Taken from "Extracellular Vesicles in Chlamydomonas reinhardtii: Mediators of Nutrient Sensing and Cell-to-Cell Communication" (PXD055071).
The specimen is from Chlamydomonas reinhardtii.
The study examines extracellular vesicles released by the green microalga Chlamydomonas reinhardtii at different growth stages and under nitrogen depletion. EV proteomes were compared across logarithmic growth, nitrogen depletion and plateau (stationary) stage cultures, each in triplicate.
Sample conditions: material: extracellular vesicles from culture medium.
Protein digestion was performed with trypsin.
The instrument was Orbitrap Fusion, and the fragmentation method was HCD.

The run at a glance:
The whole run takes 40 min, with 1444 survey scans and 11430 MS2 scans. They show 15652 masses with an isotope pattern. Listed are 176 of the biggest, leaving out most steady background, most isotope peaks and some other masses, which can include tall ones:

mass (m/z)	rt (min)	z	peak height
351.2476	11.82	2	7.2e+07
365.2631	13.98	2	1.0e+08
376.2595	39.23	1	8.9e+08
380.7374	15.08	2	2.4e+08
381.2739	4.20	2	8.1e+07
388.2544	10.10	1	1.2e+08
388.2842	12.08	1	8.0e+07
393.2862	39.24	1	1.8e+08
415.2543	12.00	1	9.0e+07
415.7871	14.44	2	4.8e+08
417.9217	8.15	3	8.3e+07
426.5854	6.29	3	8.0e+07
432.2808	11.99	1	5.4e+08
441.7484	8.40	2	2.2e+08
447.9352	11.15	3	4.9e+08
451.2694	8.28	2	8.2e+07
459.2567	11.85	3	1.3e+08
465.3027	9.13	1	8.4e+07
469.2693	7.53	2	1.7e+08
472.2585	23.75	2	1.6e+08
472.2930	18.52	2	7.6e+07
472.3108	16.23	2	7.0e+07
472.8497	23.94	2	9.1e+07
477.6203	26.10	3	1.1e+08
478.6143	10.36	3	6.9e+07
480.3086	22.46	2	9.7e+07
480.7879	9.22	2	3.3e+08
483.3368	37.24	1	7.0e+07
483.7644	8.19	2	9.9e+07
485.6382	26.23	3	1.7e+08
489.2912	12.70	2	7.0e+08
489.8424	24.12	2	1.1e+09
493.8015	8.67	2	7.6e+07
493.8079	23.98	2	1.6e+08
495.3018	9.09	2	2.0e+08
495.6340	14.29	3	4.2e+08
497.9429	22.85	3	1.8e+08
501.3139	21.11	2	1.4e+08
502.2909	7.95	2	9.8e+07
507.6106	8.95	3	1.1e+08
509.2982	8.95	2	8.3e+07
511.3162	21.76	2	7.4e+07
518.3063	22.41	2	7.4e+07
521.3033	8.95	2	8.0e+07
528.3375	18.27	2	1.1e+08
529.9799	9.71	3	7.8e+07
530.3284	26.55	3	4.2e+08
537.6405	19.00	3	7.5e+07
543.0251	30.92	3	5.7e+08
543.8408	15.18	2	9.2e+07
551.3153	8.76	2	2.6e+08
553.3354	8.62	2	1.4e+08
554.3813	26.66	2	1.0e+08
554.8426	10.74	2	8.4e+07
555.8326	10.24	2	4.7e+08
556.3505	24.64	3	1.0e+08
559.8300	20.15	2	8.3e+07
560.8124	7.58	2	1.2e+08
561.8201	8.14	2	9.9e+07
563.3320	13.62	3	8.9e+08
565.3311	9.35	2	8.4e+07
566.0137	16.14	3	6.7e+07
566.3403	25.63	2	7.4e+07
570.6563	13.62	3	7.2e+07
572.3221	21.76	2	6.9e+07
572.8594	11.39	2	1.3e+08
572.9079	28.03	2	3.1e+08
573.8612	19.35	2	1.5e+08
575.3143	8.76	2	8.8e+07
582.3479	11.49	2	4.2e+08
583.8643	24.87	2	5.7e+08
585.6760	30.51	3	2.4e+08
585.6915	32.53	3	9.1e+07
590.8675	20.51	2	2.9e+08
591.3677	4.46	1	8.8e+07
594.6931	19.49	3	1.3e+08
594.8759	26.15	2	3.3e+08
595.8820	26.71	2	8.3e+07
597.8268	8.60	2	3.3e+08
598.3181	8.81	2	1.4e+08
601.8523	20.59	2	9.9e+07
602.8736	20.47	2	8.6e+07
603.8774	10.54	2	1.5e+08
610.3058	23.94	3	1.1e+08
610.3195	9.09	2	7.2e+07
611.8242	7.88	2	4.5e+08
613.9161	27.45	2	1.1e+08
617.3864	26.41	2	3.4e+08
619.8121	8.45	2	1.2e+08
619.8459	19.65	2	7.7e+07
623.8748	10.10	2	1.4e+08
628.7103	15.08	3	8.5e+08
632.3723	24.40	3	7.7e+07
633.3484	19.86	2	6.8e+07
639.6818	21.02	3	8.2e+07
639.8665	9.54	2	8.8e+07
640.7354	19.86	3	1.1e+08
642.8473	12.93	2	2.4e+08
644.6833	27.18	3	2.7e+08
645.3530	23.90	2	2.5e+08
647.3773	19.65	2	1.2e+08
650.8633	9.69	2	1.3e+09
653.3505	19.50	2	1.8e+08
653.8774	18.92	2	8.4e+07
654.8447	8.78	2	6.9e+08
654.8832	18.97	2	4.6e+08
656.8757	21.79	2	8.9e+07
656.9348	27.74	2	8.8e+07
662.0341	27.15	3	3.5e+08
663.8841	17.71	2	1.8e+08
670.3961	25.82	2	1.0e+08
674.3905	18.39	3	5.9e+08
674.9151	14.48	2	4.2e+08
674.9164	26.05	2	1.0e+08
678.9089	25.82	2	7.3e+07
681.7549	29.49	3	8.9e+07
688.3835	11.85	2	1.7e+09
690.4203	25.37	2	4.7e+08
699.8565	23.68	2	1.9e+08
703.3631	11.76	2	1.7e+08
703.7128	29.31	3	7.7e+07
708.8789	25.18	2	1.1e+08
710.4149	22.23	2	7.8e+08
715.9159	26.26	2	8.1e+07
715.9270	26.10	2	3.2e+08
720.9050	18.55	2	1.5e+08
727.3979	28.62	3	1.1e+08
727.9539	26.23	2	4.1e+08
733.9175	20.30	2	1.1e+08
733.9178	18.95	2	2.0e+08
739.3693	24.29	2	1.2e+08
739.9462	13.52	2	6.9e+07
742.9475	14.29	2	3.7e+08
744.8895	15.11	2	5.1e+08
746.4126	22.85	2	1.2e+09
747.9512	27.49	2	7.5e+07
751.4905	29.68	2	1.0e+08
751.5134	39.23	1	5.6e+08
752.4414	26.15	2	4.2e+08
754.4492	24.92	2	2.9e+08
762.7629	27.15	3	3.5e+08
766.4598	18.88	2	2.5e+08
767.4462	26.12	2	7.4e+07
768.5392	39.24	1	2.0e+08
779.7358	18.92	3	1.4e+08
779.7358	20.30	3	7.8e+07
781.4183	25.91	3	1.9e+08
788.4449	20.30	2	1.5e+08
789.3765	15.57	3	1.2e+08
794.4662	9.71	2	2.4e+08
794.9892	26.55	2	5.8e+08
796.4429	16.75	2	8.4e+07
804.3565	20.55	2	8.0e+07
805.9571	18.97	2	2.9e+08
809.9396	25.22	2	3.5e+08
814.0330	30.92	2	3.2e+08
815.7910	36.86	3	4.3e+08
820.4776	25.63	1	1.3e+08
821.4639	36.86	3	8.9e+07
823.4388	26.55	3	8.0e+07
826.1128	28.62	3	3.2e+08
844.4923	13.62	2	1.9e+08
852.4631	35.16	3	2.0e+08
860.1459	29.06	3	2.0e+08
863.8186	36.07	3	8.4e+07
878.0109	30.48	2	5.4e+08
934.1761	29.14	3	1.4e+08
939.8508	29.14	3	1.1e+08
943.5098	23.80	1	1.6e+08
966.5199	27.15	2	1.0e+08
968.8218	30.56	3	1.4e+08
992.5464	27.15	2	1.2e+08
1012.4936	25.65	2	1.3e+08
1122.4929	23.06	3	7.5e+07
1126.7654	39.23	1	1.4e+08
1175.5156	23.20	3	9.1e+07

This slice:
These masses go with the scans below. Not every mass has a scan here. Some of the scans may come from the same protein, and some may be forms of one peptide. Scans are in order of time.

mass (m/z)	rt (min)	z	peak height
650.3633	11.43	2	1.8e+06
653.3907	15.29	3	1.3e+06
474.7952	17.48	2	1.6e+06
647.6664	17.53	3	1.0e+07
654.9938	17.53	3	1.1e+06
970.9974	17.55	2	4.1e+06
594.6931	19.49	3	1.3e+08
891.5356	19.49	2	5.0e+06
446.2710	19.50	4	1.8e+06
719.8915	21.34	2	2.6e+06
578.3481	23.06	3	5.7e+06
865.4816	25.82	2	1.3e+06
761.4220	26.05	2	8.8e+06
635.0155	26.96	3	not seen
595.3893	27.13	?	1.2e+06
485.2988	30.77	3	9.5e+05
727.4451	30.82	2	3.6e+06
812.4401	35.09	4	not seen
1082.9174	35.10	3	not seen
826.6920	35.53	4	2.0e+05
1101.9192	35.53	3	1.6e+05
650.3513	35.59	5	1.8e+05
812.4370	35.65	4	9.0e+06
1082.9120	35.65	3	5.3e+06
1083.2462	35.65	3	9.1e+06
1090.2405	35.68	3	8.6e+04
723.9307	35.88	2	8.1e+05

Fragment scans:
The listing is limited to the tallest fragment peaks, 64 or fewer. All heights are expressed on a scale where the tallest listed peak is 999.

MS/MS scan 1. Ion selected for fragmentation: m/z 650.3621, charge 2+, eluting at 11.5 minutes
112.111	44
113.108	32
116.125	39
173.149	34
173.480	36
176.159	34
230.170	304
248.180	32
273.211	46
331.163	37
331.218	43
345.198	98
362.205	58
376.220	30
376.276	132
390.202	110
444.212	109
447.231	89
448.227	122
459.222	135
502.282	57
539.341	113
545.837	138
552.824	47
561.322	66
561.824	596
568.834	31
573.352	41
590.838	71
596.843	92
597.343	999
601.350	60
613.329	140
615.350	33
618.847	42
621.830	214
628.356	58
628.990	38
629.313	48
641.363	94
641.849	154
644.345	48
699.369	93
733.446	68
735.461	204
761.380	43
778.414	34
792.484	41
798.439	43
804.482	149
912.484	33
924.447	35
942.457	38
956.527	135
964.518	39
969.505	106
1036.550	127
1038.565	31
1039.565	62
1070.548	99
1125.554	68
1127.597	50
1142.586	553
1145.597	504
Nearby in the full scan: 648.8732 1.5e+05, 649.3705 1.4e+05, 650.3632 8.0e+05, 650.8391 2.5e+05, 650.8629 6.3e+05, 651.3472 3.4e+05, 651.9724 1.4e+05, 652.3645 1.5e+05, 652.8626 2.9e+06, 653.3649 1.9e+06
Peak identities: 230.170 [cleaved tag] | 641.849 [p-NH3 2+] | 376.276 [y1] | 448.227 [y5-NH3 2+] | 539.341 [y2] | 969.505 [y6] | 641.363 [p-H2O 2+] | 699.369 [y3] | 601.350 [b4] | 502.282 [b3] | 798.439 [y4] | 331.218 [b1] | 761.380 [b5] | 924.447 [b6] | 912.484 [y5]
Peptide matches:
1. [+229.1629]-TGNVC[+57.0215]YK[+229.1629] (0.99)
From: Sulfatase N-terminal domain-containing protein (CHLRE_04g226050v5, A0A2K3DUM3)

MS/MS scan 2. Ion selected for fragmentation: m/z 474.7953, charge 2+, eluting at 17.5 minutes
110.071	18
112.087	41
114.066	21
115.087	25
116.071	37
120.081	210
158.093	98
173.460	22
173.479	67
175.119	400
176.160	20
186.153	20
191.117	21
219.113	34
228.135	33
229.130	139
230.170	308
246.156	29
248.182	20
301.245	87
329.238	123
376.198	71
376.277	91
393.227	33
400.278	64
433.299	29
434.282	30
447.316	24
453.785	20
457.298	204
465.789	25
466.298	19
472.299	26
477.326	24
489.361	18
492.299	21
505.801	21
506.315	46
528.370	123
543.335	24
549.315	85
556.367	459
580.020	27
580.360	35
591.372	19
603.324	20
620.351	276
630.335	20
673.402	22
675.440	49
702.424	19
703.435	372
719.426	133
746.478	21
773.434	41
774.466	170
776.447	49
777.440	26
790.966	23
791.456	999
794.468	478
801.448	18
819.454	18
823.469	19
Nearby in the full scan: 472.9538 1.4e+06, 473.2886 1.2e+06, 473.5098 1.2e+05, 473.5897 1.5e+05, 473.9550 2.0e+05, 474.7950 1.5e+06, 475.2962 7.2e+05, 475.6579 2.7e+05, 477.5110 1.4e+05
Peak identities: 556.367 [b4] | 175.119 [y1] | 703.435 [b5] | 230.170 [cleaved tag] | 620.351 [y6] | 120.081 [imm F] | 457.298 [b3] | 774.466 [b6] | 229.130 [y2-NH3] | 329.238 [b1] | 528.370 [a4] | 158.093 [y1-NH3] | 301.245 [a1] | 549.315 [y5] | 376.198 [y3-NH3] | 400.278 [b2] | 675.440 [a5] | 112.087 [imm R-NH3] | 219.113 [internal-FA] | 393.227 [y3] | 228.135 [internal-AGV] | 246.156 [y2] | 465.789 [p-H2O 2+] | 191.117 [internal-FA-CO] | 492.299 [y4] | 746.478 [a6] | 603.324 [y6-NH3]
Peptide matches:
1. [+229.1629]-VAGVFAR (0.99)
From: ACT domain-containing protein (CHLRE_01g055453v5, A0A2K3E8D8)

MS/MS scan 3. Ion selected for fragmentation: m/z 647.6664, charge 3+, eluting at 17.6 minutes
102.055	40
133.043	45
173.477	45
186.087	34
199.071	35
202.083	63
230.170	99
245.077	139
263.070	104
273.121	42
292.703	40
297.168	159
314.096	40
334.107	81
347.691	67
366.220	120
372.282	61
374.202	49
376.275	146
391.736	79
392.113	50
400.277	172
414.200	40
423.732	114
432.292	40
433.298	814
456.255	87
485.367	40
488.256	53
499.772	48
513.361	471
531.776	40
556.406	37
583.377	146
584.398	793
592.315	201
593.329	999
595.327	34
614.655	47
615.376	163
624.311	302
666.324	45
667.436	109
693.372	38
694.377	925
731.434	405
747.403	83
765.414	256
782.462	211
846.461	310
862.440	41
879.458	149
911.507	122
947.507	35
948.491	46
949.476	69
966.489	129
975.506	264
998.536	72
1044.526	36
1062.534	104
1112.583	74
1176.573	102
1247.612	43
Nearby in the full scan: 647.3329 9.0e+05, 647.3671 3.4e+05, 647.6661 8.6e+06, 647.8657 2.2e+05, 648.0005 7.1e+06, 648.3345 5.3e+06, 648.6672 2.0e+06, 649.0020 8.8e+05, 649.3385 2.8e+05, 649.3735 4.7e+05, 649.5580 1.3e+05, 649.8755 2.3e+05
Peak identities: 593.329 [y3] | 694.377 [y4] | 433.298 [y2] | 584.398 [b4] | 513.361 [b3] | 731.434 [b5] | 846.461 [b6] | 975.506 [b7] | 765.414 [y5] | 782.462 [b6-CH4SO] | 400.277 [b2] | 297.168 [y3 2+] | 879.458 [y6] | 376.275 [y1] | 245.077 [internal-DE] | 966.489 [y7] | 911.507 [b7-CH4SO] | 667.436 [b5-CH4SO] | 1062.534 [b8] | 263.070 [internal-M[+15.9949]D] | 1176.573 [b9] | 230.170 [cleaved tag] | 747.403 [y5-H2O] | 334.107 [internal-AM[+15.9949]D] | 1112.583 [b9-CH4SO] | 998.536 [b8-CH4SO] | 347.691 [y4 2+] | 202.083 [internal-SN] | 372.282 [a2] | 392.113 [internal-M[+15.9949]DE] | 374.202 [y5-H2O 2+] | 133.043 [imm C(cam)] | 1247.612 [b10] | 273.121 [internal-SNA] | 485.367 [a3] | 102.055 [imm E] | 556.406 [a4] | 1044.526 [b8-H2O] | 947.507 [a7] | 186.087 [internal-NA]
Peptide matches:
1. [+229.1629]-GILAM[+15.9949]DESNATC[+57.0215]GK[+229.1629] (0.99)
From: Fructose-bisphosphate aldolase 1, chloroplastic (ALDCHL, Q42690)

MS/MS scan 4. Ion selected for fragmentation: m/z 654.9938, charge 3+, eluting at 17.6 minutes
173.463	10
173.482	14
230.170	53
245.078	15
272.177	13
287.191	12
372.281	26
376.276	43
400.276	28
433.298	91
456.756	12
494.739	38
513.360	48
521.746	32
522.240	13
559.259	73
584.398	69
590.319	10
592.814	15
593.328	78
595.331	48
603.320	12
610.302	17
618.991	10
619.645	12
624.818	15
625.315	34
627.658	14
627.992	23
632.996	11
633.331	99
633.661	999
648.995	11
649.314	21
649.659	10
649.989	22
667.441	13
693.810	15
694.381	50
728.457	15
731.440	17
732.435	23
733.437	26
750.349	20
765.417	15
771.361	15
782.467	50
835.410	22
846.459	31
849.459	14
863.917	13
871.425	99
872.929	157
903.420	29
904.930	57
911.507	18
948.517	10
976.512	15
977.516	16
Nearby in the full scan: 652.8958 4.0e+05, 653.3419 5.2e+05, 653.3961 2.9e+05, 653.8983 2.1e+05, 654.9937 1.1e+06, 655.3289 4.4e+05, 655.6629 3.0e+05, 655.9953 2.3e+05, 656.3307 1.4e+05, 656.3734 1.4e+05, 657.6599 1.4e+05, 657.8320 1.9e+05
Relative to scan 3, this peptide measures about 21.98 Da heavier. The peaks in common include scan 3's b4, b5, b6, y1, y2, y3, y4 and y5.
Peak identities: 633.661 [p-CH4SO 3+] | 433.298 [y2] | 593.328 [y3] | 559.259 [y8 2+] | 584.398 [b4] | 230.170 [cleaved tag] | 694.381 [y4] | 782.467 [b6-CH4SO] | 513.360 [b3] | 376.276 [y1] | 846.459 [b6] | 400.276 [b2] | 372.281 [a2] | 649.314 [p-NH3 3+] | 731.440 [b5] | 765.417 [y5] | 287.191 [b1] | 648.995 [p-H2O 3+]
Peptide matches:
1. [+229.1629]-GILAM[+15.9949]DESNATC[+57.0215]GK[+229.1629] and a sodium ion in place of a proton (+21.982 Da), position not fixed by the fragments (0.90)
From: Fructose-bisphosphate aldolase 1, chloroplastic (ALDCHL, Q42690)

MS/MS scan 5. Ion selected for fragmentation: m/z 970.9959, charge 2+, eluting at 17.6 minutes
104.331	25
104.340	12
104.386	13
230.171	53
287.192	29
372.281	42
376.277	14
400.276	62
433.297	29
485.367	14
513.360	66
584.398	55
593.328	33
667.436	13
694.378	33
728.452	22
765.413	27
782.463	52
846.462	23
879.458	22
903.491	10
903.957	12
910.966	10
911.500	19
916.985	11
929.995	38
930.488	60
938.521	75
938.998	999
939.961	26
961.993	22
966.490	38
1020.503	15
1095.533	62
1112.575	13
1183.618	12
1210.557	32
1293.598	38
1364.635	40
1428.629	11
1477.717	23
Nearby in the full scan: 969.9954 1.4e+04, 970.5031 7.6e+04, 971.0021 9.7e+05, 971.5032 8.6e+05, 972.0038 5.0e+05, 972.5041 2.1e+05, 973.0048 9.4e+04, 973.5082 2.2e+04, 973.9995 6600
The same neutral mass as scan 3, at another charge and at about the same time. Recurring here: that scan's b6, y1, y2, y3, y4, y5, y6 and y7.
Peak identities: 938.998 [p-CH4SO 2+] | 513.360 [b3] | 1095.533 [y8] | 400.276 [b2] | 584.398 [b4] | 230.171 [cleaved tag] | 782.463 [b6-CH4SO] | 372.281 [a2] | 1364.635 [y11-CH4SO] | 1293.598 [y10-CH4SO] | 966.490 [y7] | 593.328 [y3] | 694.378 [y4] | 1210.557 [y9] | 433.297 [y2] | 287.192 [b1] | 765.413 [y5] | 846.462 [b6] | 1477.717 [y12-CH4SO] | 879.458 [y6] | 961.993 [p-H2O 2+] | 911.500 [b7-CH4SO] | 485.367 [a3] | 376.277 [y1] | 667.436 [b5-CH4SO] | 1112.575 [b9-CH4SO] | 1183.618 [b10-CH4SO] | 1428.629 [y11]
Peptide matches:
1. [+229.1629]-GILAM[+15.9949]DESNATC[+57.0215]GK[+229.1629] (0.99)
From: Fructose-bisphosphate aldolase 1, chloroplastic (ALDCHL, Q42690)

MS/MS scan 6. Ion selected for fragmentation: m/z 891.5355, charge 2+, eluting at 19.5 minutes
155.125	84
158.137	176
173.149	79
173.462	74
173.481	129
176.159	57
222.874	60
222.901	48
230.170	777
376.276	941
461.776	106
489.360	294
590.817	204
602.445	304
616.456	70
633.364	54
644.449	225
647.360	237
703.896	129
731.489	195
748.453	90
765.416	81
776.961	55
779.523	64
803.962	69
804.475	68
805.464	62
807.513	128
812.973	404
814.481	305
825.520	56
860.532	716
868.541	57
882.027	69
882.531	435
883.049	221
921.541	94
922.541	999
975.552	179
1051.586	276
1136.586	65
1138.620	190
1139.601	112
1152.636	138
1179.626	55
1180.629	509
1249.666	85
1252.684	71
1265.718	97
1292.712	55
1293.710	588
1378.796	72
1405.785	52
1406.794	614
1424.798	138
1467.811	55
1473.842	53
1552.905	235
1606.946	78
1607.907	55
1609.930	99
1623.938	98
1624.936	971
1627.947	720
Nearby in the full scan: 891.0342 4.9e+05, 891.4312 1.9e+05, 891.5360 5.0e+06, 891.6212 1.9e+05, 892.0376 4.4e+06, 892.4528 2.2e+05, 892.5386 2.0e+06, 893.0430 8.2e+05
Peak identities: 922.541 [b4] | 376.276 [y1] | 230.170 [cleaved tag] | 860.532 [y5] | 1406.794 [b8] | 1293.710 [b7] | 1180.629 [b6] | 882.531 [p-H2O 2+] | 602.445 [y3] | 489.360 [y2] | 1051.586 [b5] | 647.360 [b7 2+] | 644.449 [b2] | 590.817 [b6 2+] | 731.489 [y4] | 1138.620 [y7] | 975.552 [y6] | 1152.636 [a6] | 703.896 [b8 2+] | 807.513 [b3] | 461.776 [b4 2+] | 1265.718 [a7] | 1378.796 [a8] | 616.456 [a2] | 779.523 [a3]
Peptide matches:
1. [+229.1629]-GK[+229.1629]YDEELIK[+229.1629] (0.99)
From: Fructose-bisphosphate aldolase 1, chloroplastic (ALDCHL, Q42690)

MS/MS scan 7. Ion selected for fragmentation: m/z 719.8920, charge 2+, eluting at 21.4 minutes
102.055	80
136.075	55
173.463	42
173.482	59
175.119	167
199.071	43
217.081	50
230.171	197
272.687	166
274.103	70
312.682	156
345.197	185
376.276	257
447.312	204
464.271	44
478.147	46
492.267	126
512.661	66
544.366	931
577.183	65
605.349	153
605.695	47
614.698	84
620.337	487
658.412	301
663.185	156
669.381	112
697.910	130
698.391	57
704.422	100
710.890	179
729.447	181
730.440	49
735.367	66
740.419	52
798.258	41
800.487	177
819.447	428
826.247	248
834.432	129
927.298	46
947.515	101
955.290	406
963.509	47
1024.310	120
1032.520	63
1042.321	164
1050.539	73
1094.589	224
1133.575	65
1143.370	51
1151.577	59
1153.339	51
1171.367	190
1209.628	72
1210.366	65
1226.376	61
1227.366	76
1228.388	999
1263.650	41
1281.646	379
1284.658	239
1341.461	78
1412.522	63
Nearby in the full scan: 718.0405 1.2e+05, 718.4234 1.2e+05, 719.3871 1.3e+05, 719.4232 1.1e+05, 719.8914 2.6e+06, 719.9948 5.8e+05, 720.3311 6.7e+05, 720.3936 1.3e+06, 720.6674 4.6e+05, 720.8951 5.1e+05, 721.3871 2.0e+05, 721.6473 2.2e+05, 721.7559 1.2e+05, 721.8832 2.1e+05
Peak identities: 620.337 [y6] | 819.447 [b5] | 1094.589 [y10] | 230.171 [cleaved tag] | 345.197 [b1] | 710.890 [p-H2O 2+] | 175.119 [y1] | 605.349 [b3] | 834.432 [y8] | 492.267 [b2] | 947.515 [y9] | 704.422 [b4] | 1050.539 [b8] | 735.367 [y7] | 1133.575 [b9-H2O] | 1032.520 [b8-H2O] | 1151.577 [b9] | 963.509 [b7] | 464.271 [a2]
Peptide matches:
1. [+229.1629]-DFIVDSGSTIR (0.99)
From: K Homology domain-containing protein (CHLRE_16g672750v5, A8J3F8)

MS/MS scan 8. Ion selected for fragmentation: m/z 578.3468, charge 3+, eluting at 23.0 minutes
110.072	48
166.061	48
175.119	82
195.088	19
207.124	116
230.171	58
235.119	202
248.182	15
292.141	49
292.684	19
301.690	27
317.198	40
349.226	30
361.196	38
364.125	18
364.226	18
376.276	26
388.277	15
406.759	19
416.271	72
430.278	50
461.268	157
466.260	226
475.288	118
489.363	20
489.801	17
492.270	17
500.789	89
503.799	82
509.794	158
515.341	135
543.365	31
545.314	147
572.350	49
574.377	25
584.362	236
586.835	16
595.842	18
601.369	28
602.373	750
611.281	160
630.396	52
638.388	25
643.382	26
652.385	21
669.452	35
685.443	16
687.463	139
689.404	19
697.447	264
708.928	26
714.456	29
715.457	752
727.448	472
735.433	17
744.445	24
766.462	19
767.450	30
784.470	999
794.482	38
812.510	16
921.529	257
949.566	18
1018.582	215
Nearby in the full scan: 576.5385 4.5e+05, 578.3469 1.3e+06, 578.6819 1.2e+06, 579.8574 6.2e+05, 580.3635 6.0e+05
Peak identities: 784.470 [y8] | 715.457 [b5] | 602.373 [b4] | 727.448 [y7] | 697.447 [b5-H2O] | 921.529 [y9] | 584.362 [b4-H2O] | 1018.582 [y10] | 235.119 [internal-PH] | 509.794 [y10 2+] | 461.268 [y9 2+] | 687.463 [a5] | 515.341 [b3] | 475.288 [b7 2+] | 207.124 [internal-PH-CO] | 500.789 [y10-H2O 2+] | 175.119 [y1] | 503.799 [b8 2+] | 416.271 [b2] | 230.171 [cleaved tag] | 630.396 [y6] | 430.278 [y4] | 572.350 [p-H2O 3+] | 292.141 [internal-PHG] | 110.072 [imm H] | 543.365 [y5] | 767.450 [y8-NH3] | 708.928 [b12 2+] | 643.382 [b11-H2O 2+] | 574.377 [a4] | 744.445 [b13 2+] | 652.385 [b11 2+] | 195.088 [internal-HG] | 766.462 [y8-H2O] | 595.842 [b10 2+] | 949.566 [b7] | 364.226 [y7 2+] | 735.433 [b13-H2O 2+] | 586.835 [b10-H2O 2+] | 812.510 [b6] | 388.277 [a2]
Peptide matches:
1. [+229.1629]-SVVSIPHGPSIIAAR (0.99)
From: Fructose-bisphosphate aldolase 1, chloroplastic (ALDCHL, Q42690)

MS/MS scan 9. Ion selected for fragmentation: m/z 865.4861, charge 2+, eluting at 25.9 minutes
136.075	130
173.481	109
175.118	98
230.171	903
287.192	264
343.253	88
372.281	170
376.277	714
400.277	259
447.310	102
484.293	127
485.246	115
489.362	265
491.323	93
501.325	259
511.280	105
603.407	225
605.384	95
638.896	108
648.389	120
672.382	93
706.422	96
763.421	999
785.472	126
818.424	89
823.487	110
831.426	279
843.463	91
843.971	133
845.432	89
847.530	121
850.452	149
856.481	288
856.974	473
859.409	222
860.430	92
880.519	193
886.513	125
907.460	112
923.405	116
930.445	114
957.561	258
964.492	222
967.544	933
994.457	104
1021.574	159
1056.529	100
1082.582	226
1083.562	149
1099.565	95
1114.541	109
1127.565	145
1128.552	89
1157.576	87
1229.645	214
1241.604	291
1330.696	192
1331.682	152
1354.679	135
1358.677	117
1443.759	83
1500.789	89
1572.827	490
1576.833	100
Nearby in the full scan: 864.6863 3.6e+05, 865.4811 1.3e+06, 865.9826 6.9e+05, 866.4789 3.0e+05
Peak identities: 763.421 [b5] | 967.544 [y7] | 230.171 [cleaved tag] | 376.277 [y1] | 856.974 [p-NH3 2+] | 1241.604 [b10] | 856.481 [p-H2O 2+] | 489.362 [y2] | 287.192 [b1] | 501.325 [b3] | 400.277 [b2] | 1082.582 [y8] | 603.407 [y3] | 964.492 [b8] | 1229.645 [y9] | 880.519 [y6] | 1330.696 [y10] | 372.281 [a2] | 850.452 [b6] | 1127.565 [b9] | 1354.679 [b11] | 136.075 [imm Y] | 648.389 [b4] | 907.460 [b7] | 823.487 [y5] | 1099.565 [a9] | 1443.759 [y11]
Peptide matches:
1. [+229.1629]-GLTFDSGGYNLK[+229.1629] (0.90)
From: Cytosol aminopeptidase domain-containing protein (CHLRE_01g007700v5, A0A2K3E592)

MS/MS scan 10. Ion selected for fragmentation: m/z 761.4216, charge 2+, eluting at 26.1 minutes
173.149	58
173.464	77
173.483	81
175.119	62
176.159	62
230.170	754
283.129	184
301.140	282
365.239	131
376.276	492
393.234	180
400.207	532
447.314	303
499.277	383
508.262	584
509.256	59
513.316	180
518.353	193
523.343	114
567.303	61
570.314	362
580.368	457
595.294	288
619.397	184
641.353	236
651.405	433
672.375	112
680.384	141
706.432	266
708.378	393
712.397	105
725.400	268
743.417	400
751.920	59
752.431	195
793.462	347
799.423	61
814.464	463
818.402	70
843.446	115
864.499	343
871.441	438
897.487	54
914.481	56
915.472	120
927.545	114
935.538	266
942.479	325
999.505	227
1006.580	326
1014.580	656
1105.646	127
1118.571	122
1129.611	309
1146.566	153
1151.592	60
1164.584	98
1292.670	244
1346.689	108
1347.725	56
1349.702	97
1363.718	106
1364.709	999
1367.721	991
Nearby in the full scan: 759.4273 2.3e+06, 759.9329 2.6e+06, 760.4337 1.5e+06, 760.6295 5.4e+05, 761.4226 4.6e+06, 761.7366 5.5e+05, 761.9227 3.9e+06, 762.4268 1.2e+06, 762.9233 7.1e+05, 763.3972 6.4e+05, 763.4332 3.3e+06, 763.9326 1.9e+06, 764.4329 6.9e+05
Peak identities: 230.170 [cleaved tag] | 1014.580 [y7] | 508.262 [b2] | 376.276 [y1] | 814.464 [y5] | 580.368 [y3] | 871.441 [b5] | 651.405 [y4] | 708.378 [b4] | 499.277 [y7-NH3 2+] | 942.479 [b6] | 1129.611 [y8] | 595.294 [b3] | 999.505 [b7] | 393.234 [b1] | 1146.566 [b8] | 680.384 [a4] | 365.239 [a1] | 1118.571 [a8] | 843.446 [a5] | 927.545 [y6] | 523.343 [y2] | 567.303 [a3] | 914.481 [a6]
Peptide matches:
1. [+229.1629]-YDSLYAGFK[+229.1629] (0.99)
From: Sulfatase N-terminal domain-containing protein (CHLRE_04g226050v5, A0A2K3DUM3)

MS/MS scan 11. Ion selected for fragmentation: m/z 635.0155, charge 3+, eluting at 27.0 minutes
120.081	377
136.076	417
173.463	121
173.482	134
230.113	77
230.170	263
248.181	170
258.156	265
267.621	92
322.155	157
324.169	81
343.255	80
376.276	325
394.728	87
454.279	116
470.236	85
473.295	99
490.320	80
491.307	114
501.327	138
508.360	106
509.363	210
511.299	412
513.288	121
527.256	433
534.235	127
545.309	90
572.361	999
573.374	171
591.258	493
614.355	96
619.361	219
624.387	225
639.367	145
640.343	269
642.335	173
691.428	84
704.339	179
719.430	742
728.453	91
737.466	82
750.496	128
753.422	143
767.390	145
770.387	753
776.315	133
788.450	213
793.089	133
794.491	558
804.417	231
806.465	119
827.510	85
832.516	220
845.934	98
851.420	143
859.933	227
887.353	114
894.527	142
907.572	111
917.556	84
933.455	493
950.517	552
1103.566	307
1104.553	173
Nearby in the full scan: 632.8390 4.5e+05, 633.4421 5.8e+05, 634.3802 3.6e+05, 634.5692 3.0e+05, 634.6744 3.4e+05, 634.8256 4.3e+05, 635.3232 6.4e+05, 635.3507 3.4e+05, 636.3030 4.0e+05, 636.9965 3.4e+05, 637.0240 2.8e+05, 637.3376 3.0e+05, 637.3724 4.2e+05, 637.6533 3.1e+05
Peak identities: no ion series assigned
Peptide matches: unknown

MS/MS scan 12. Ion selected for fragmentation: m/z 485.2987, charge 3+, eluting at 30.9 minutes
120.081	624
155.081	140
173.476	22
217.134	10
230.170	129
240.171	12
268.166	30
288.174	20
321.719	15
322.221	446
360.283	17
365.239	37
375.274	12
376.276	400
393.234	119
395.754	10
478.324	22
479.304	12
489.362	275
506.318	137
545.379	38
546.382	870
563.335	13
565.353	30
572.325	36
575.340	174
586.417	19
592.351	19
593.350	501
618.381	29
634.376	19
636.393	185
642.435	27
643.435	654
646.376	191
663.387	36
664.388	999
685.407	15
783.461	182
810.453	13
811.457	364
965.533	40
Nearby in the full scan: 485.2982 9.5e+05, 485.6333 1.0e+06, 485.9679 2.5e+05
Peak identities: 664.388 [b4] | 546.382 [y3] | 643.435 [y4] | 120.081 [imm F] | 593.350 [b3] | 322.221 [y4 2+] | 376.276 [y1] | 811.457 [b5] | 489.362 [y2] | 646.376 [b4-H2O] | 636.393 [a4] | 783.461 [a5] | 575.340 [b3-H2O] | 155.081 [internal-PG] | 506.318 [b2] | 230.170 [cleaved tag] | 393.234 [b1] | 965.533 [b7] | 365.239 [a1] | 565.353 [a3] | 268.166 [internal-PGL] | 478.324 [a2] | 395.754 [y5 2+]
Peptide matches:
1. [+229.1629]-YLSAFPGLK[+229.1629] (0.99)
From: Sulfatase N-terminal domain-containing protein (CHLRE_04g226050v5, A0A2K3DUM3)

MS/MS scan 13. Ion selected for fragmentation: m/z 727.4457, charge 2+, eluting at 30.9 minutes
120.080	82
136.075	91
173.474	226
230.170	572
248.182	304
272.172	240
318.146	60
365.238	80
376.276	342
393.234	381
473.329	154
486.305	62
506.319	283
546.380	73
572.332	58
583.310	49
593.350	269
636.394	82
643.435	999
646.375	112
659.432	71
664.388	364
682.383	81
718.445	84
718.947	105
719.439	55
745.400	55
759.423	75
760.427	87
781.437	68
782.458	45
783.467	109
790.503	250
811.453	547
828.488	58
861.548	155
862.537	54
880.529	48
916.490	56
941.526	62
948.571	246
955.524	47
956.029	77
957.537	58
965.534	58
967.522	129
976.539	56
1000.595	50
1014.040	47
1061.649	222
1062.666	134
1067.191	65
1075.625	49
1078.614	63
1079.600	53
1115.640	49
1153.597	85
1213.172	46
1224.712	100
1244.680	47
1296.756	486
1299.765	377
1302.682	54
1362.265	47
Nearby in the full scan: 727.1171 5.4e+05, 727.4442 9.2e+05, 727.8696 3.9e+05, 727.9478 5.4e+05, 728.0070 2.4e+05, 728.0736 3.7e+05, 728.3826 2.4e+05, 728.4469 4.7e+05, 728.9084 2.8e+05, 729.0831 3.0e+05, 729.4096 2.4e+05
The same neutral mass as scan 12, in a different charge state and at about the same time. The peaks in common include that scan's b2, b3, b4, b5, b7, y1, y3 and y4.
Peak identities: 643.435 [y4] | 230.170 [cleaved tag] | 811.453 [b5] | 393.234 [b1] | 664.388 [b4] | 376.276 [y1] | 506.319 [b2] | 593.350 [b3] | 790.503 [y5] | 948.571 [y7] | 1061.649 [y8] | 861.548 [y6] | 646.375 [b4-H2O] | 783.467 [a5] | 718.947 [p-H2O 2+ isotope] | 136.075 [imm Y] | 718.445 [p-H2O 2+] | 120.080 [imm F] | 636.394 [a4] | 365.238 [a1] | 546.380 [y3] | 1078.614 [b8] | 965.534 [b7]
Peptide matches:
1. [+229.1629]-YLSAFPGLK[+229.1629] (0.99)
From: Sulfatase N-terminal domain-containing protein (CHLRE_04g226050v5, A0A2K3DUM3)

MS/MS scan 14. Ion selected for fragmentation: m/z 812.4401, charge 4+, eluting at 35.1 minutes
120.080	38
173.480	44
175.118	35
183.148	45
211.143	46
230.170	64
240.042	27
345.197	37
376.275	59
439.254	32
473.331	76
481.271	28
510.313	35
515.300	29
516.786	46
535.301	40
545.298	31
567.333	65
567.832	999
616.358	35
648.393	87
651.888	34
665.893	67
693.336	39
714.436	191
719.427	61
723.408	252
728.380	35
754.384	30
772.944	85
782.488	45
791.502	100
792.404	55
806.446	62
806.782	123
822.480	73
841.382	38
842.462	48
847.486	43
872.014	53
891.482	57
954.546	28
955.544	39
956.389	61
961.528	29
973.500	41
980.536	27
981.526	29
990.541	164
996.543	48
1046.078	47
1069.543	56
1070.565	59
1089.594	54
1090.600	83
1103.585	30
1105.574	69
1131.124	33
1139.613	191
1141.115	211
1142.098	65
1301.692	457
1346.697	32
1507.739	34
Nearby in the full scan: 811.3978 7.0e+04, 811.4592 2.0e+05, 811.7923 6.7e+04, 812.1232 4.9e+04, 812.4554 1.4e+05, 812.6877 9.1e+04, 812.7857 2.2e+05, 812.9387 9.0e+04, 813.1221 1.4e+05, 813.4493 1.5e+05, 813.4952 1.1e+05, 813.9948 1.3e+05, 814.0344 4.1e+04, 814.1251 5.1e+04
Peak identities: 648.393 [b4] | 230.170 [cleaved tag] | 719.427 [b5] | 956.389 [y8] | 1070.565 [y19-H2O 2+] | 1089.594 [b9] | 847.486 [b6] | 973.500 [y17 2+] | 535.301 [b3] | 841.382 [y7] | 175.118 [y1] | 1507.739 [y13] | 754.384 [y13 2+] | 961.528 [b7]
Peptide matches:
1. [+229.1629]-YAAIAQNAGLVPIVEPEVLLDGEHDIDR (0.90)
From: Fructose-bisphosphate aldolase 1, chloroplastic (ALDCHL, Q42690)

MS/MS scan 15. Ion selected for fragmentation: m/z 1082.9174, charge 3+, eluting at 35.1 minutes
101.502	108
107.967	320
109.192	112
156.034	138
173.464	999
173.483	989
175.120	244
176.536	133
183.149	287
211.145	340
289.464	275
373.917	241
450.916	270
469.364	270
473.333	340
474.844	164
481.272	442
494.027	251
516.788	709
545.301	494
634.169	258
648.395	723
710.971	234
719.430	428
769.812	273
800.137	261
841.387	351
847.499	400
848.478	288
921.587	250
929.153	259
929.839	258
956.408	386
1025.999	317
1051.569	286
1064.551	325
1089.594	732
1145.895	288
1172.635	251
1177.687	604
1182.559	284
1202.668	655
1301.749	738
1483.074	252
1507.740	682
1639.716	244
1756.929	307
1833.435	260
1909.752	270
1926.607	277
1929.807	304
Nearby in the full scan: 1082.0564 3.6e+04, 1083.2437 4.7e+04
Same neutral mass as scan 14, in a different charge state and at about the same time. Shared peaks include scan 14's b4, b5, b6, b9, y1, y7, y8 and y13.
Peak identities: 1301.749 [b11] | 1089.594 [b9] | 648.395 [b4] | 1507.740 [y13] | 1202.668 [b10] | 719.430 [b5] | 847.499 [b6] | 956.408 [y8] | 841.387 [y7] | 175.120 [y1]
Peptide matches:
1. [+229.1629]-YAAIAQNAGLVPIVEPEVLLDGEHDIDR (0.90)
From: Fructose-bisphosphate aldolase 1, chloroplastic (ALDCHL, Q42690)

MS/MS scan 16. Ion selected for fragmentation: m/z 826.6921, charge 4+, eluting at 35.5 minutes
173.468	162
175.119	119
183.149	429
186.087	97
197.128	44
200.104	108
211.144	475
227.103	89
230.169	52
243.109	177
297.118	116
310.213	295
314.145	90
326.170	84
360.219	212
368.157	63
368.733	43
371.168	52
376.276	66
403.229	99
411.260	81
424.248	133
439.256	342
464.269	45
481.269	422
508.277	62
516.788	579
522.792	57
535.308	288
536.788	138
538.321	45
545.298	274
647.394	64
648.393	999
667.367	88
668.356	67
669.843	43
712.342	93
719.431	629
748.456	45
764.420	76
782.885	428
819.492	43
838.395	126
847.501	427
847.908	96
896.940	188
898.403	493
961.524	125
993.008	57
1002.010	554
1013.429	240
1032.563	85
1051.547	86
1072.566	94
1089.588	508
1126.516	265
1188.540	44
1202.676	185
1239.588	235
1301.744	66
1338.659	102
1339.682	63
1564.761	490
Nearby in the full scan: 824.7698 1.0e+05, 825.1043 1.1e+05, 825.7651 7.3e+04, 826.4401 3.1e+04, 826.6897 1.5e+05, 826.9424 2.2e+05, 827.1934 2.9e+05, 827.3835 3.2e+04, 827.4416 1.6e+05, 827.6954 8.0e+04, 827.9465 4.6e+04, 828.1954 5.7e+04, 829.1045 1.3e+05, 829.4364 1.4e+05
Against scan 14, this peptide measures about 57.01 Da heavier. The peaks in common include that scan's b3, b4, b5, b7, b9 and y1. Moved by the same mass, divided by the ion's charge: scan 14's y7 to 898.403, y13 to 1564.761, y13 2+ to 782.885, y17 2+ to 1002.010.
Peak identities: 648.393 [b4] | 719.431 [b5] | 1002.010 [y17 2+] | 1089.588 [b9] | 898.403 [y7] | 1564.761 [y13] | 211.144 [internal-PI] | 183.149 [internal-PI-CO] | 782.885 [y13 2+] | 439.256 [internal-PIVE] | 310.213 [internal-LVP] | 535.308 [b3] | 1126.516 [y9] | 1013.429 [y8] | 1239.588 [y10] | 896.940 [y15 2+] | 1202.676 [b10] | 243.109 [internal-QN] | 838.395 [y14-H2O 2+] | 961.524 [b7] | 175.119 [y1] | 200.104 [internal-AQ] | 1338.659 [y11] | 403.229 [y3] | 186.087 [internal-NA] | 1072.566 [b9-NH3] | 712.342 [y5] | 314.145 [internal-AQN] | 227.103 [internal-EP] | 667.367 [internal-PEVLLD] | 1051.547 [y18 2+] | 1032.563 [b8] | 326.170 [internal-VEP] | 1301.744 [b11] | 993.008 [y17-H2O 2+] | 230.169 [cleaved tag] | 371.168 [internal-QNAG] | 464.269 [b2] | 197.128 [internal-VP] | 669.843 [y11 2+]
Peptide matches:
1. [+229.1629]-YAAIAQNAGLVPIVEPEVLLDGEH[+57.0215]DIDR (0.60)
2. [+229.1629]-YAAIAQNAGLVPIVEPEVLLDGEHD[+57.0215]IDR (0.15)
The fragments leave the site open.
From: Fructose-bisphosphate aldolase 1, chloroplastic (ALDCHL, Q42690), if the peptide is right

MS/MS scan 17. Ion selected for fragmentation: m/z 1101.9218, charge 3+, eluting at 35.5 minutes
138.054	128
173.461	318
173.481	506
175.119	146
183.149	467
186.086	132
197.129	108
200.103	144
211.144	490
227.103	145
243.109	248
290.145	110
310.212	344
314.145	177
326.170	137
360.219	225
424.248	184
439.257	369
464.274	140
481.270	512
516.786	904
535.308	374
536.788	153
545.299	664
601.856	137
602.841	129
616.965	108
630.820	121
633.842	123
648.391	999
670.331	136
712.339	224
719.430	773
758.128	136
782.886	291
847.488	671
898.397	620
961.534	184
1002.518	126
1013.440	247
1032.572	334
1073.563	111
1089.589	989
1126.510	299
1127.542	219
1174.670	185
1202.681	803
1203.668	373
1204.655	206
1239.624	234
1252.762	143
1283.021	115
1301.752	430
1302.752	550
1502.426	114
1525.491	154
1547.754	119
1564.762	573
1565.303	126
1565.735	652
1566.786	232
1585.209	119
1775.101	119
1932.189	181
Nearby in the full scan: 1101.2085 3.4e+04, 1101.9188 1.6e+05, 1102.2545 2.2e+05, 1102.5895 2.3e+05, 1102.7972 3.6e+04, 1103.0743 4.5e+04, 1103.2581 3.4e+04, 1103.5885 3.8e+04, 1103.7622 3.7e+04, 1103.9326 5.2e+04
Relative to scan 14, the neutral mass is about 57.01 Da heavier. Shared peaks include scan 14's b3, b4, b5, b6, b7, b9 and y1. Shifted by that mass, divided by the ion's charge: scan 14's y7 to 898.397, y13 to 1564.762, y13 2+ to 782.886.
Peak identities: 648.391 [b4] | 1089.589 [b9] | 1202.681 [b10] | 719.430 [b5] | 847.488 [b6] | 898.397 [y7] | 1564.762 [y13] | 1302.752 [b11 isotope] | 211.144 [internal-PI] | 183.149 [internal-PI-CO] | 1301.752 [b11] | 535.308 [b3] | 439.257 [internal-PIVE] | 310.212 [internal-LVP] | 1032.572 [b8] | 1126.510 [y9] | 782.886 [y13 2+] | 243.109 [internal-QN] | 1013.440 [y8] | 712.339 [y5] | 961.534 [b7] | 314.145 [internal-AQN] | 175.119 [y1] | 227.103 [internal-EP] | 200.103 [internal-AQ] | 464.274 [b2] | 326.170 [internal-VEP] | 186.086 [internal-NA] | 1565.303 [b27 2+] | 1547.754 [y13-NH3] | 290.145 [y2] | 197.129 [internal-VP]
Peptide matches:
1. [+229.1629]-YAAIAQNAGLVPIVEPEVLLDGEH[+57.0215]DIDR (0.60)
2. [+229.1629]-YAAIAQNAGLVPIVEPEVLLDGEHD[+57.0215]IDR (0.10)
The fragments leave the site open.
From: Fructose-bisphosphate aldolase 1, chloroplastic (ALDCHL, Q42690), if the peptide is right

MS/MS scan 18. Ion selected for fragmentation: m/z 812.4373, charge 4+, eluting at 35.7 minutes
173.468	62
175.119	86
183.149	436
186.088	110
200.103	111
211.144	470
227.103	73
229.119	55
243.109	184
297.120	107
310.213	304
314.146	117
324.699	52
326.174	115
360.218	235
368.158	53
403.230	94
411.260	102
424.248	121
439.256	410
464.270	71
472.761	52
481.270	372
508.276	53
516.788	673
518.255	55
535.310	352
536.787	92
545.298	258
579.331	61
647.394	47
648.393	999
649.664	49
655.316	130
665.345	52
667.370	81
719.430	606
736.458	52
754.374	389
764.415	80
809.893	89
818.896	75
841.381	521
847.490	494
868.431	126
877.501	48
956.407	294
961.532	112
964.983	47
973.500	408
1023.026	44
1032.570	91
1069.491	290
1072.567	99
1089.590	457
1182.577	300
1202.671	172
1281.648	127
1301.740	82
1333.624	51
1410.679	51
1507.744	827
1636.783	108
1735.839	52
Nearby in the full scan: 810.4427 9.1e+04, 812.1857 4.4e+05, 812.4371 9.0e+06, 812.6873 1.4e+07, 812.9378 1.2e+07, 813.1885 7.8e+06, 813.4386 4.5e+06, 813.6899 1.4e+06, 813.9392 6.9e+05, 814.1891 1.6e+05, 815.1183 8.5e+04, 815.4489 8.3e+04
The same neutral mass as scan 15, at another charge. Recurring here: scan 15's b6, b9, b10, b11, y1, y7, y8 and y13.
Peak identities: 648.393 [b4] | 1507.744 [y13] | 719.430 [b5] | 841.381 [y7] | 847.490 [b6] | 211.144 [internal-PI] | 1089.590 [b9] | 183.149 [internal-PI-CO] | 439.256 [internal-PIVE] | 973.500 [y17 2+] | 754.374 [y13 2+] | 535.310 [b3] | 310.213 [internal-LVP] | 1182.577 [y10] | 956.407 [y8] | 1069.491 [y9] | 243.109 [internal-QN] | 1202.671 [b10] | 655.316 [y5] | 1281.648 [y11] | 868.431 [y15 2+] | 314.146 [internal-AQN] | 326.174 [internal-VEP] | 961.532 [b7] | 200.103 [internal-AQ] | 186.088 [internal-NA] | 1636.783 [y14] | 1072.567 [b9-NH3] | 403.230 [y3] | 1032.570 [b8] | 809.893 [y14-H2O 2+] | 175.119 [y1] | 1301.740 [b11] | 667.370 [internal-PEVLLD] | 818.896 [y14 2+] | 227.103 [internal-EP] | 464.270 [b2] | 229.119 [internal-VE] | 518.255 [y4] | 1735.839 [y15] | 1410.679 [y12] | 964.983 [y17-NH3 2+] | 1023.026 [y18 2+]
Peptide matches:
1. [+229.1629]-YAAIAQNAGLVPIVEPEVLLDGEHDIDR (0.99)
From: Fructose-bisphosphate aldolase 1, chloroplastic (ALDCHL, Q42690)

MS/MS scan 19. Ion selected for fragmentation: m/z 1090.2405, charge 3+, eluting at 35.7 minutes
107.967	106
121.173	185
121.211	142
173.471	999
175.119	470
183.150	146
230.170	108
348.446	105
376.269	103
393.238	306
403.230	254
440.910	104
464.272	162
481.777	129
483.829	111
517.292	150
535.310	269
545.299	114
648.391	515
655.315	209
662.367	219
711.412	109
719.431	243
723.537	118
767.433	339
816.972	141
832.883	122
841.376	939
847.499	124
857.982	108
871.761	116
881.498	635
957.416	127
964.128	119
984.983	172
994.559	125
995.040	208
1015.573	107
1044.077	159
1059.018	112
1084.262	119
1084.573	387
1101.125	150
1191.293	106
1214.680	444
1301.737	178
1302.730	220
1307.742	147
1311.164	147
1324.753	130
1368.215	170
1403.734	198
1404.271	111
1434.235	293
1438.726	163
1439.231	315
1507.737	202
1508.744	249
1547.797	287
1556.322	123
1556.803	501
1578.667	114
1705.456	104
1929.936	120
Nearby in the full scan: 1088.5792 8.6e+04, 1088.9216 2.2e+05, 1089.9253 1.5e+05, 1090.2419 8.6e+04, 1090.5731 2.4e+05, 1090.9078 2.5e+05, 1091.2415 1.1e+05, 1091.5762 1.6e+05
Peak identities: 841.376 [y7] | 648.391 [b4] | 175.119 [y1] | 1084.573 [p-NH3 3+] | 1439.231 [y27 2+ isotope] | 393.238 [b1] | 1547.797 [b27 2+] | 535.310 [b3] | 403.230 [y3] | 1508.744 [y13 isotope] | 719.431 [b5] | 1302.730 [b11 isotope] | 655.315 [y5] | 1507.737 [y13] | 1301.737 [b11] | 1438.726 [y27 2+] | 464.272 [b2] | 517.292 [b3-H2O] | 1311.164 [y24 2+] | 847.499 [b6] | 230.170 [cleaved tag]
Peptide matches:
1. [+229.1629]-YAAIAQNAGLVPIVEPEVLLDGEHDIDR with a sodium ion in place of a proton (+21.982 Da); the site is not settled (0.40)
From: Fructose-bisphosphate aldolase 1, chloroplastic (ALDCHL, Q42690), if the peptide is right

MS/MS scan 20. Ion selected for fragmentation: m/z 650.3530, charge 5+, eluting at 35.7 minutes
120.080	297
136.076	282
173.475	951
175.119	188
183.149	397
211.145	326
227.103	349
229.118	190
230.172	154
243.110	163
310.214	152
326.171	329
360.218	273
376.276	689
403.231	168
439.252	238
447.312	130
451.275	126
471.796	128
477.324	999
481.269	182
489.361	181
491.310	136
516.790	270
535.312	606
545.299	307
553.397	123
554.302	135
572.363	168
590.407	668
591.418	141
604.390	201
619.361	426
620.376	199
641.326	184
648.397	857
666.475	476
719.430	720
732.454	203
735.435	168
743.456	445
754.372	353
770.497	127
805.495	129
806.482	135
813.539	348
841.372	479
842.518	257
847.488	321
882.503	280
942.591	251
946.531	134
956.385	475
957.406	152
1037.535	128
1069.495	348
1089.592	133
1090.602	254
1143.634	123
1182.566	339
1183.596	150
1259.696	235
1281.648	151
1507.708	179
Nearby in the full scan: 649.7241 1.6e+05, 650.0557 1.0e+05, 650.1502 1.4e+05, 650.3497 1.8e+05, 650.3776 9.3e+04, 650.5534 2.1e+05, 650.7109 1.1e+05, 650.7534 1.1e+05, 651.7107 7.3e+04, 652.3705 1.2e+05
Peak identities: 648.397 [b4] | 719.430 [b5] | 535.312 [b3] | 841.372 [y7] | 754.372 [y13 2+] | 1069.495 [y9] | 1182.566 [y10] | 326.171 [internal-VEP] | 847.488 [b6] | 136.076 [imm Y] | 1090.602 [b9 isotope] | 175.119 [y1] | 641.326 [y11 2+] | 403.231 [y3] | 243.110 [internal-NAG] | 230.172 [cleaved tag] | 310.214 [internal-LVP] | 1281.648 [y11] | 1089.592 [b9]
Peptide matches:
1. [+229.1629]-YAAIAQNAGLVPIVEPEVLLDGEHDIDR at M+1 (0.90)
From: Fructose-bisphosphate aldolase 1, chloroplastic (ALDCHL, Q42690)

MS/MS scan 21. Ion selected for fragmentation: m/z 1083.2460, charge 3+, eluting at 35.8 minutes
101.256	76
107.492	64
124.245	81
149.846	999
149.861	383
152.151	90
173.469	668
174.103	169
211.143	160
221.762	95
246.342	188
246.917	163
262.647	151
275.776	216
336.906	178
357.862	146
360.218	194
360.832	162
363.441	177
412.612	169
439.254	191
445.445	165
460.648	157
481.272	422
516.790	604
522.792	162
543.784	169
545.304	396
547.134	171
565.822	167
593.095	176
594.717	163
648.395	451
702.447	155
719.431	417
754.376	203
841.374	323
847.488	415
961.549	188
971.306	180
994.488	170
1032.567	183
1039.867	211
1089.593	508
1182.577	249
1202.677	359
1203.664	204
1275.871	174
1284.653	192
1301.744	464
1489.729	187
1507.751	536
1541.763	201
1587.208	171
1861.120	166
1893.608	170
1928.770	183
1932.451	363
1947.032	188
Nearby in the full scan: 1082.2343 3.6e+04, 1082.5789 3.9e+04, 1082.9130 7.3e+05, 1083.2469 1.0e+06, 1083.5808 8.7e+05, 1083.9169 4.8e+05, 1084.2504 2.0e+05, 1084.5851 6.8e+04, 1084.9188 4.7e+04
Peak identities: 1507.751 [y13] | 1089.593 [b9] | 1301.744 [b11] | 648.395 [b4] | 719.431 [b5] | 847.488 [b6] | 1202.677 [b10] | 841.374 [y7] | 1182.577 [y10] | 754.376 [y13 2+] | 439.254 [internal-PIVE] | 1489.729 [y13-H2O] | 1032.567 [b8]
Peptide matches:
1. [+229.1629]-YAAIAQNAGLVPIVEPEVLLDGEHDIDR at M+1 (0.90)
From: Fructose-bisphosphate aldolase 1, chloroplastic (ALDCHL, Q42690)

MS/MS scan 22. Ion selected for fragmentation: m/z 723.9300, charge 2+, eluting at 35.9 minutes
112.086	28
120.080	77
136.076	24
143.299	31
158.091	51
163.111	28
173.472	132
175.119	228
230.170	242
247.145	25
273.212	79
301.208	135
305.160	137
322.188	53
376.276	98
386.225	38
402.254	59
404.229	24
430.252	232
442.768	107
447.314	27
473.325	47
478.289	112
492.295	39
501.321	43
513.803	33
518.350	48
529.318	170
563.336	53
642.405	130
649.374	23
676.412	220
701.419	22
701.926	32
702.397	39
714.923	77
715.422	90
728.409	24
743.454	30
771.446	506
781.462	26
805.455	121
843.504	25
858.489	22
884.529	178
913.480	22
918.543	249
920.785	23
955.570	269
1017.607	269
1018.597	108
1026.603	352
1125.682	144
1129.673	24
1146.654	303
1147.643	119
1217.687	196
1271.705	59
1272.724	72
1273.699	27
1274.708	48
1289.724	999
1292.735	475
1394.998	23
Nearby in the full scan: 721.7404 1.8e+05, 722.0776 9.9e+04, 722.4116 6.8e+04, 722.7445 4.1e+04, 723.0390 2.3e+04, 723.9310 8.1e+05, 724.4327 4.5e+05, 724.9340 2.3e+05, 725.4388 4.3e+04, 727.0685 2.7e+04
Peak identities: 771.446 [b5] | 1026.603 [b8] | 1146.654 [y10] | 955.570 [b7] | 1017.607 [y9] | 918.543 [y8] | 230.170 [cleaved tag] | 430.252 [b2] | 175.119 [y1] | 676.412 [y6] | 884.529 [b6] | 529.318 [b3] | 1125.682 [b9] | 305.160 [y2-NH3] | 301.208 [b1] | 642.405 [b4] | 805.455 [y7] | 715.422 [p-NH3 2+] | 273.212 [a1] | 120.080 [imm F] | 714.923 [p-H2O 2+] | 1272.724 [b10] | 402.254 [a2] | 322.188 [y2] | 563.336 [y5] | 158.091 [y1-NH3] | 501.321 [a3] | 492.295 [y4] | 743.454 [a5] | 112.086 [imm R-NH3] | 247.145 [internal-VF] | 404.229 [y3-NH3]
Peptide matches:
1. [+229.1629]-AEVLELAAVFR (0.99)
From: ACT domain-containing protein (CHLRE_01g055453v5, A0A2K3E8D8)

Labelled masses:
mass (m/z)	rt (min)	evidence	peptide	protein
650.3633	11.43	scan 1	[+229.1629]-TGNVC[+57.0215]YK[+229.1629]	Sulfatase N-terminal domain-containing protein (A0A2K3DUM3)
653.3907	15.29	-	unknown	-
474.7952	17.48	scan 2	[+229.1629]-VAGVFAR	ACT domain-containing protein (A0A2K3E8D8)
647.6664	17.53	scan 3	[+229.1629]-GILAM[+15.9949]DESNATC[+57.0215]GK[+229.1629]	ALDCHL
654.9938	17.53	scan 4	[+229.1629]-GILAM[+15.9949]DESNATC[+57.0215]GK[+229.1629] + a sodium ion in place of a proton (+21.982 Da) (site open)	ALDCHL
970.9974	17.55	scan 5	[+229.1629]-GILAM[+15.9949]DESNATC[+57.0215]GK[+229.1629]	ALDCHL
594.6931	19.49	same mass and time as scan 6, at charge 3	[+229.1629]-GK[+229.1629]YDEELIK[+229.1629]	ALDCHL
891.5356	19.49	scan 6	[+229.1629]-GK[+229.1629]YDEELIK[+229.1629]	ALDCHL
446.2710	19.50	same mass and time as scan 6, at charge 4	[+229.1629]-GK[+229.1629]YDEELIK[+229.1629]	ALDCHL
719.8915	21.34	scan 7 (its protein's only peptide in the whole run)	[+229.1629]-DFIVDSGSTIR	K Homology domain-containing protein (A8J3F8) (rests on one peptide)
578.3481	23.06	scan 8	[+229.1629]-SVVSIPHGPSIIAAR	ALDCHL
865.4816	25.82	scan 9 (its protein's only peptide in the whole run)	[+229.1629]-GLTFDSGGYNLK[+229.1629]	Cytosol aminopeptidase domain-containing protein (A0A2K3E592) (rests on one peptide)
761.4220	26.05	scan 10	[+229.1629]-YDSLYAGFK[+229.1629]	Sulfatase N-terminal domain-containing protein (A0A2K3DUM3)
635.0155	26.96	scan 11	unknown	-
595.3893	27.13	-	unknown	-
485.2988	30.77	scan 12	[+229.1629]-YLSAFPGLK[+229.1629]	Sulfatase N-terminal domain-containing protein (A0A2K3DUM3)
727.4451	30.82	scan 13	[+229.1629]-YLSAFPGLK[+229.1629]	Sulfatase N-terminal domain-containing protein (A0A2K3DUM3)
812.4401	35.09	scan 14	[+229.1629]-YAAIAQNAGLVPIVEPEVLLDGEHDIDR	ALDCHL
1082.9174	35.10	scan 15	[+229.1629]-YAAIAQNAGLVPIVEPEVLLDGEHDIDR	ALDCHL
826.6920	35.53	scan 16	[+229.1629]-YAAIAQNAGLVPIVEPEVLLDGEH[+57.0215]DIDR (uncertain)	ALDCHL, if the peptide is right
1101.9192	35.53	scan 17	[+229.1629]-YAAIAQNAGLVPIVEPEVLLDGEH[+57.0215]DIDR (uncertain)	ALDCHL, if the peptide is right
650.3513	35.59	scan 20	[+229.1629]-YAAIAQNAGLVPIVEPEVLLDGEHDIDR at M+1	ALDCHL
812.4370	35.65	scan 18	[+229.1629]-YAAIAQNAGLVPIVEPEVLLDGEHDIDR	ALDCHL
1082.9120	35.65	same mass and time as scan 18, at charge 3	[+229.1629]-YAAIAQNAGLVPIVEPEVLLDGEHDIDR	ALDCHL
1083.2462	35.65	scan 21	[+229.1629]-YAAIAQNAGLVPIVEPEVLLDGEHDIDR at M+1	ALDCHL
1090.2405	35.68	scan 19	[+229.1629]-YAAIAQNAGLVPIVEPEVLLDGEHDIDR with a sodium ion in place of a proton (+21.982 Da); the site is not settled (only a guess)	ALDCHL, if the peptide is right
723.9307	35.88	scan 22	[+229.1629]-AEVLELAAVFR	ACT domain-containing protein (A0A2K3E8D8)

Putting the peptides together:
- Scans 1, 10, 12 and 13: 3 peptides of Sulfatase N-terminal domain-containing protein (CHLRE_04g226050v5, A0A2K3DUM3). These scans cover residues 202-210, 566-572 and 660-668 of its 734 residues.
- Scans 2 and 22: 2 peptides of ACT domain-containing protein (CHLRE_01g055453v5, A0A2K3E8D8). These scans cover residues 95-101 and 174-184 of its 492 residues.
- Scans 3, 4, 5, 6, 8, 14, 15, 18, 20 and 21: 4 peptides of Fructose-bisphosphate aldolase 1, chloroplastic (ALDCHL, Q42690). These scans cover residues 28-36, 47-60, 167-181 and 190-217 of its 377 residues. Scans 16, 17 and 19 may belong here too.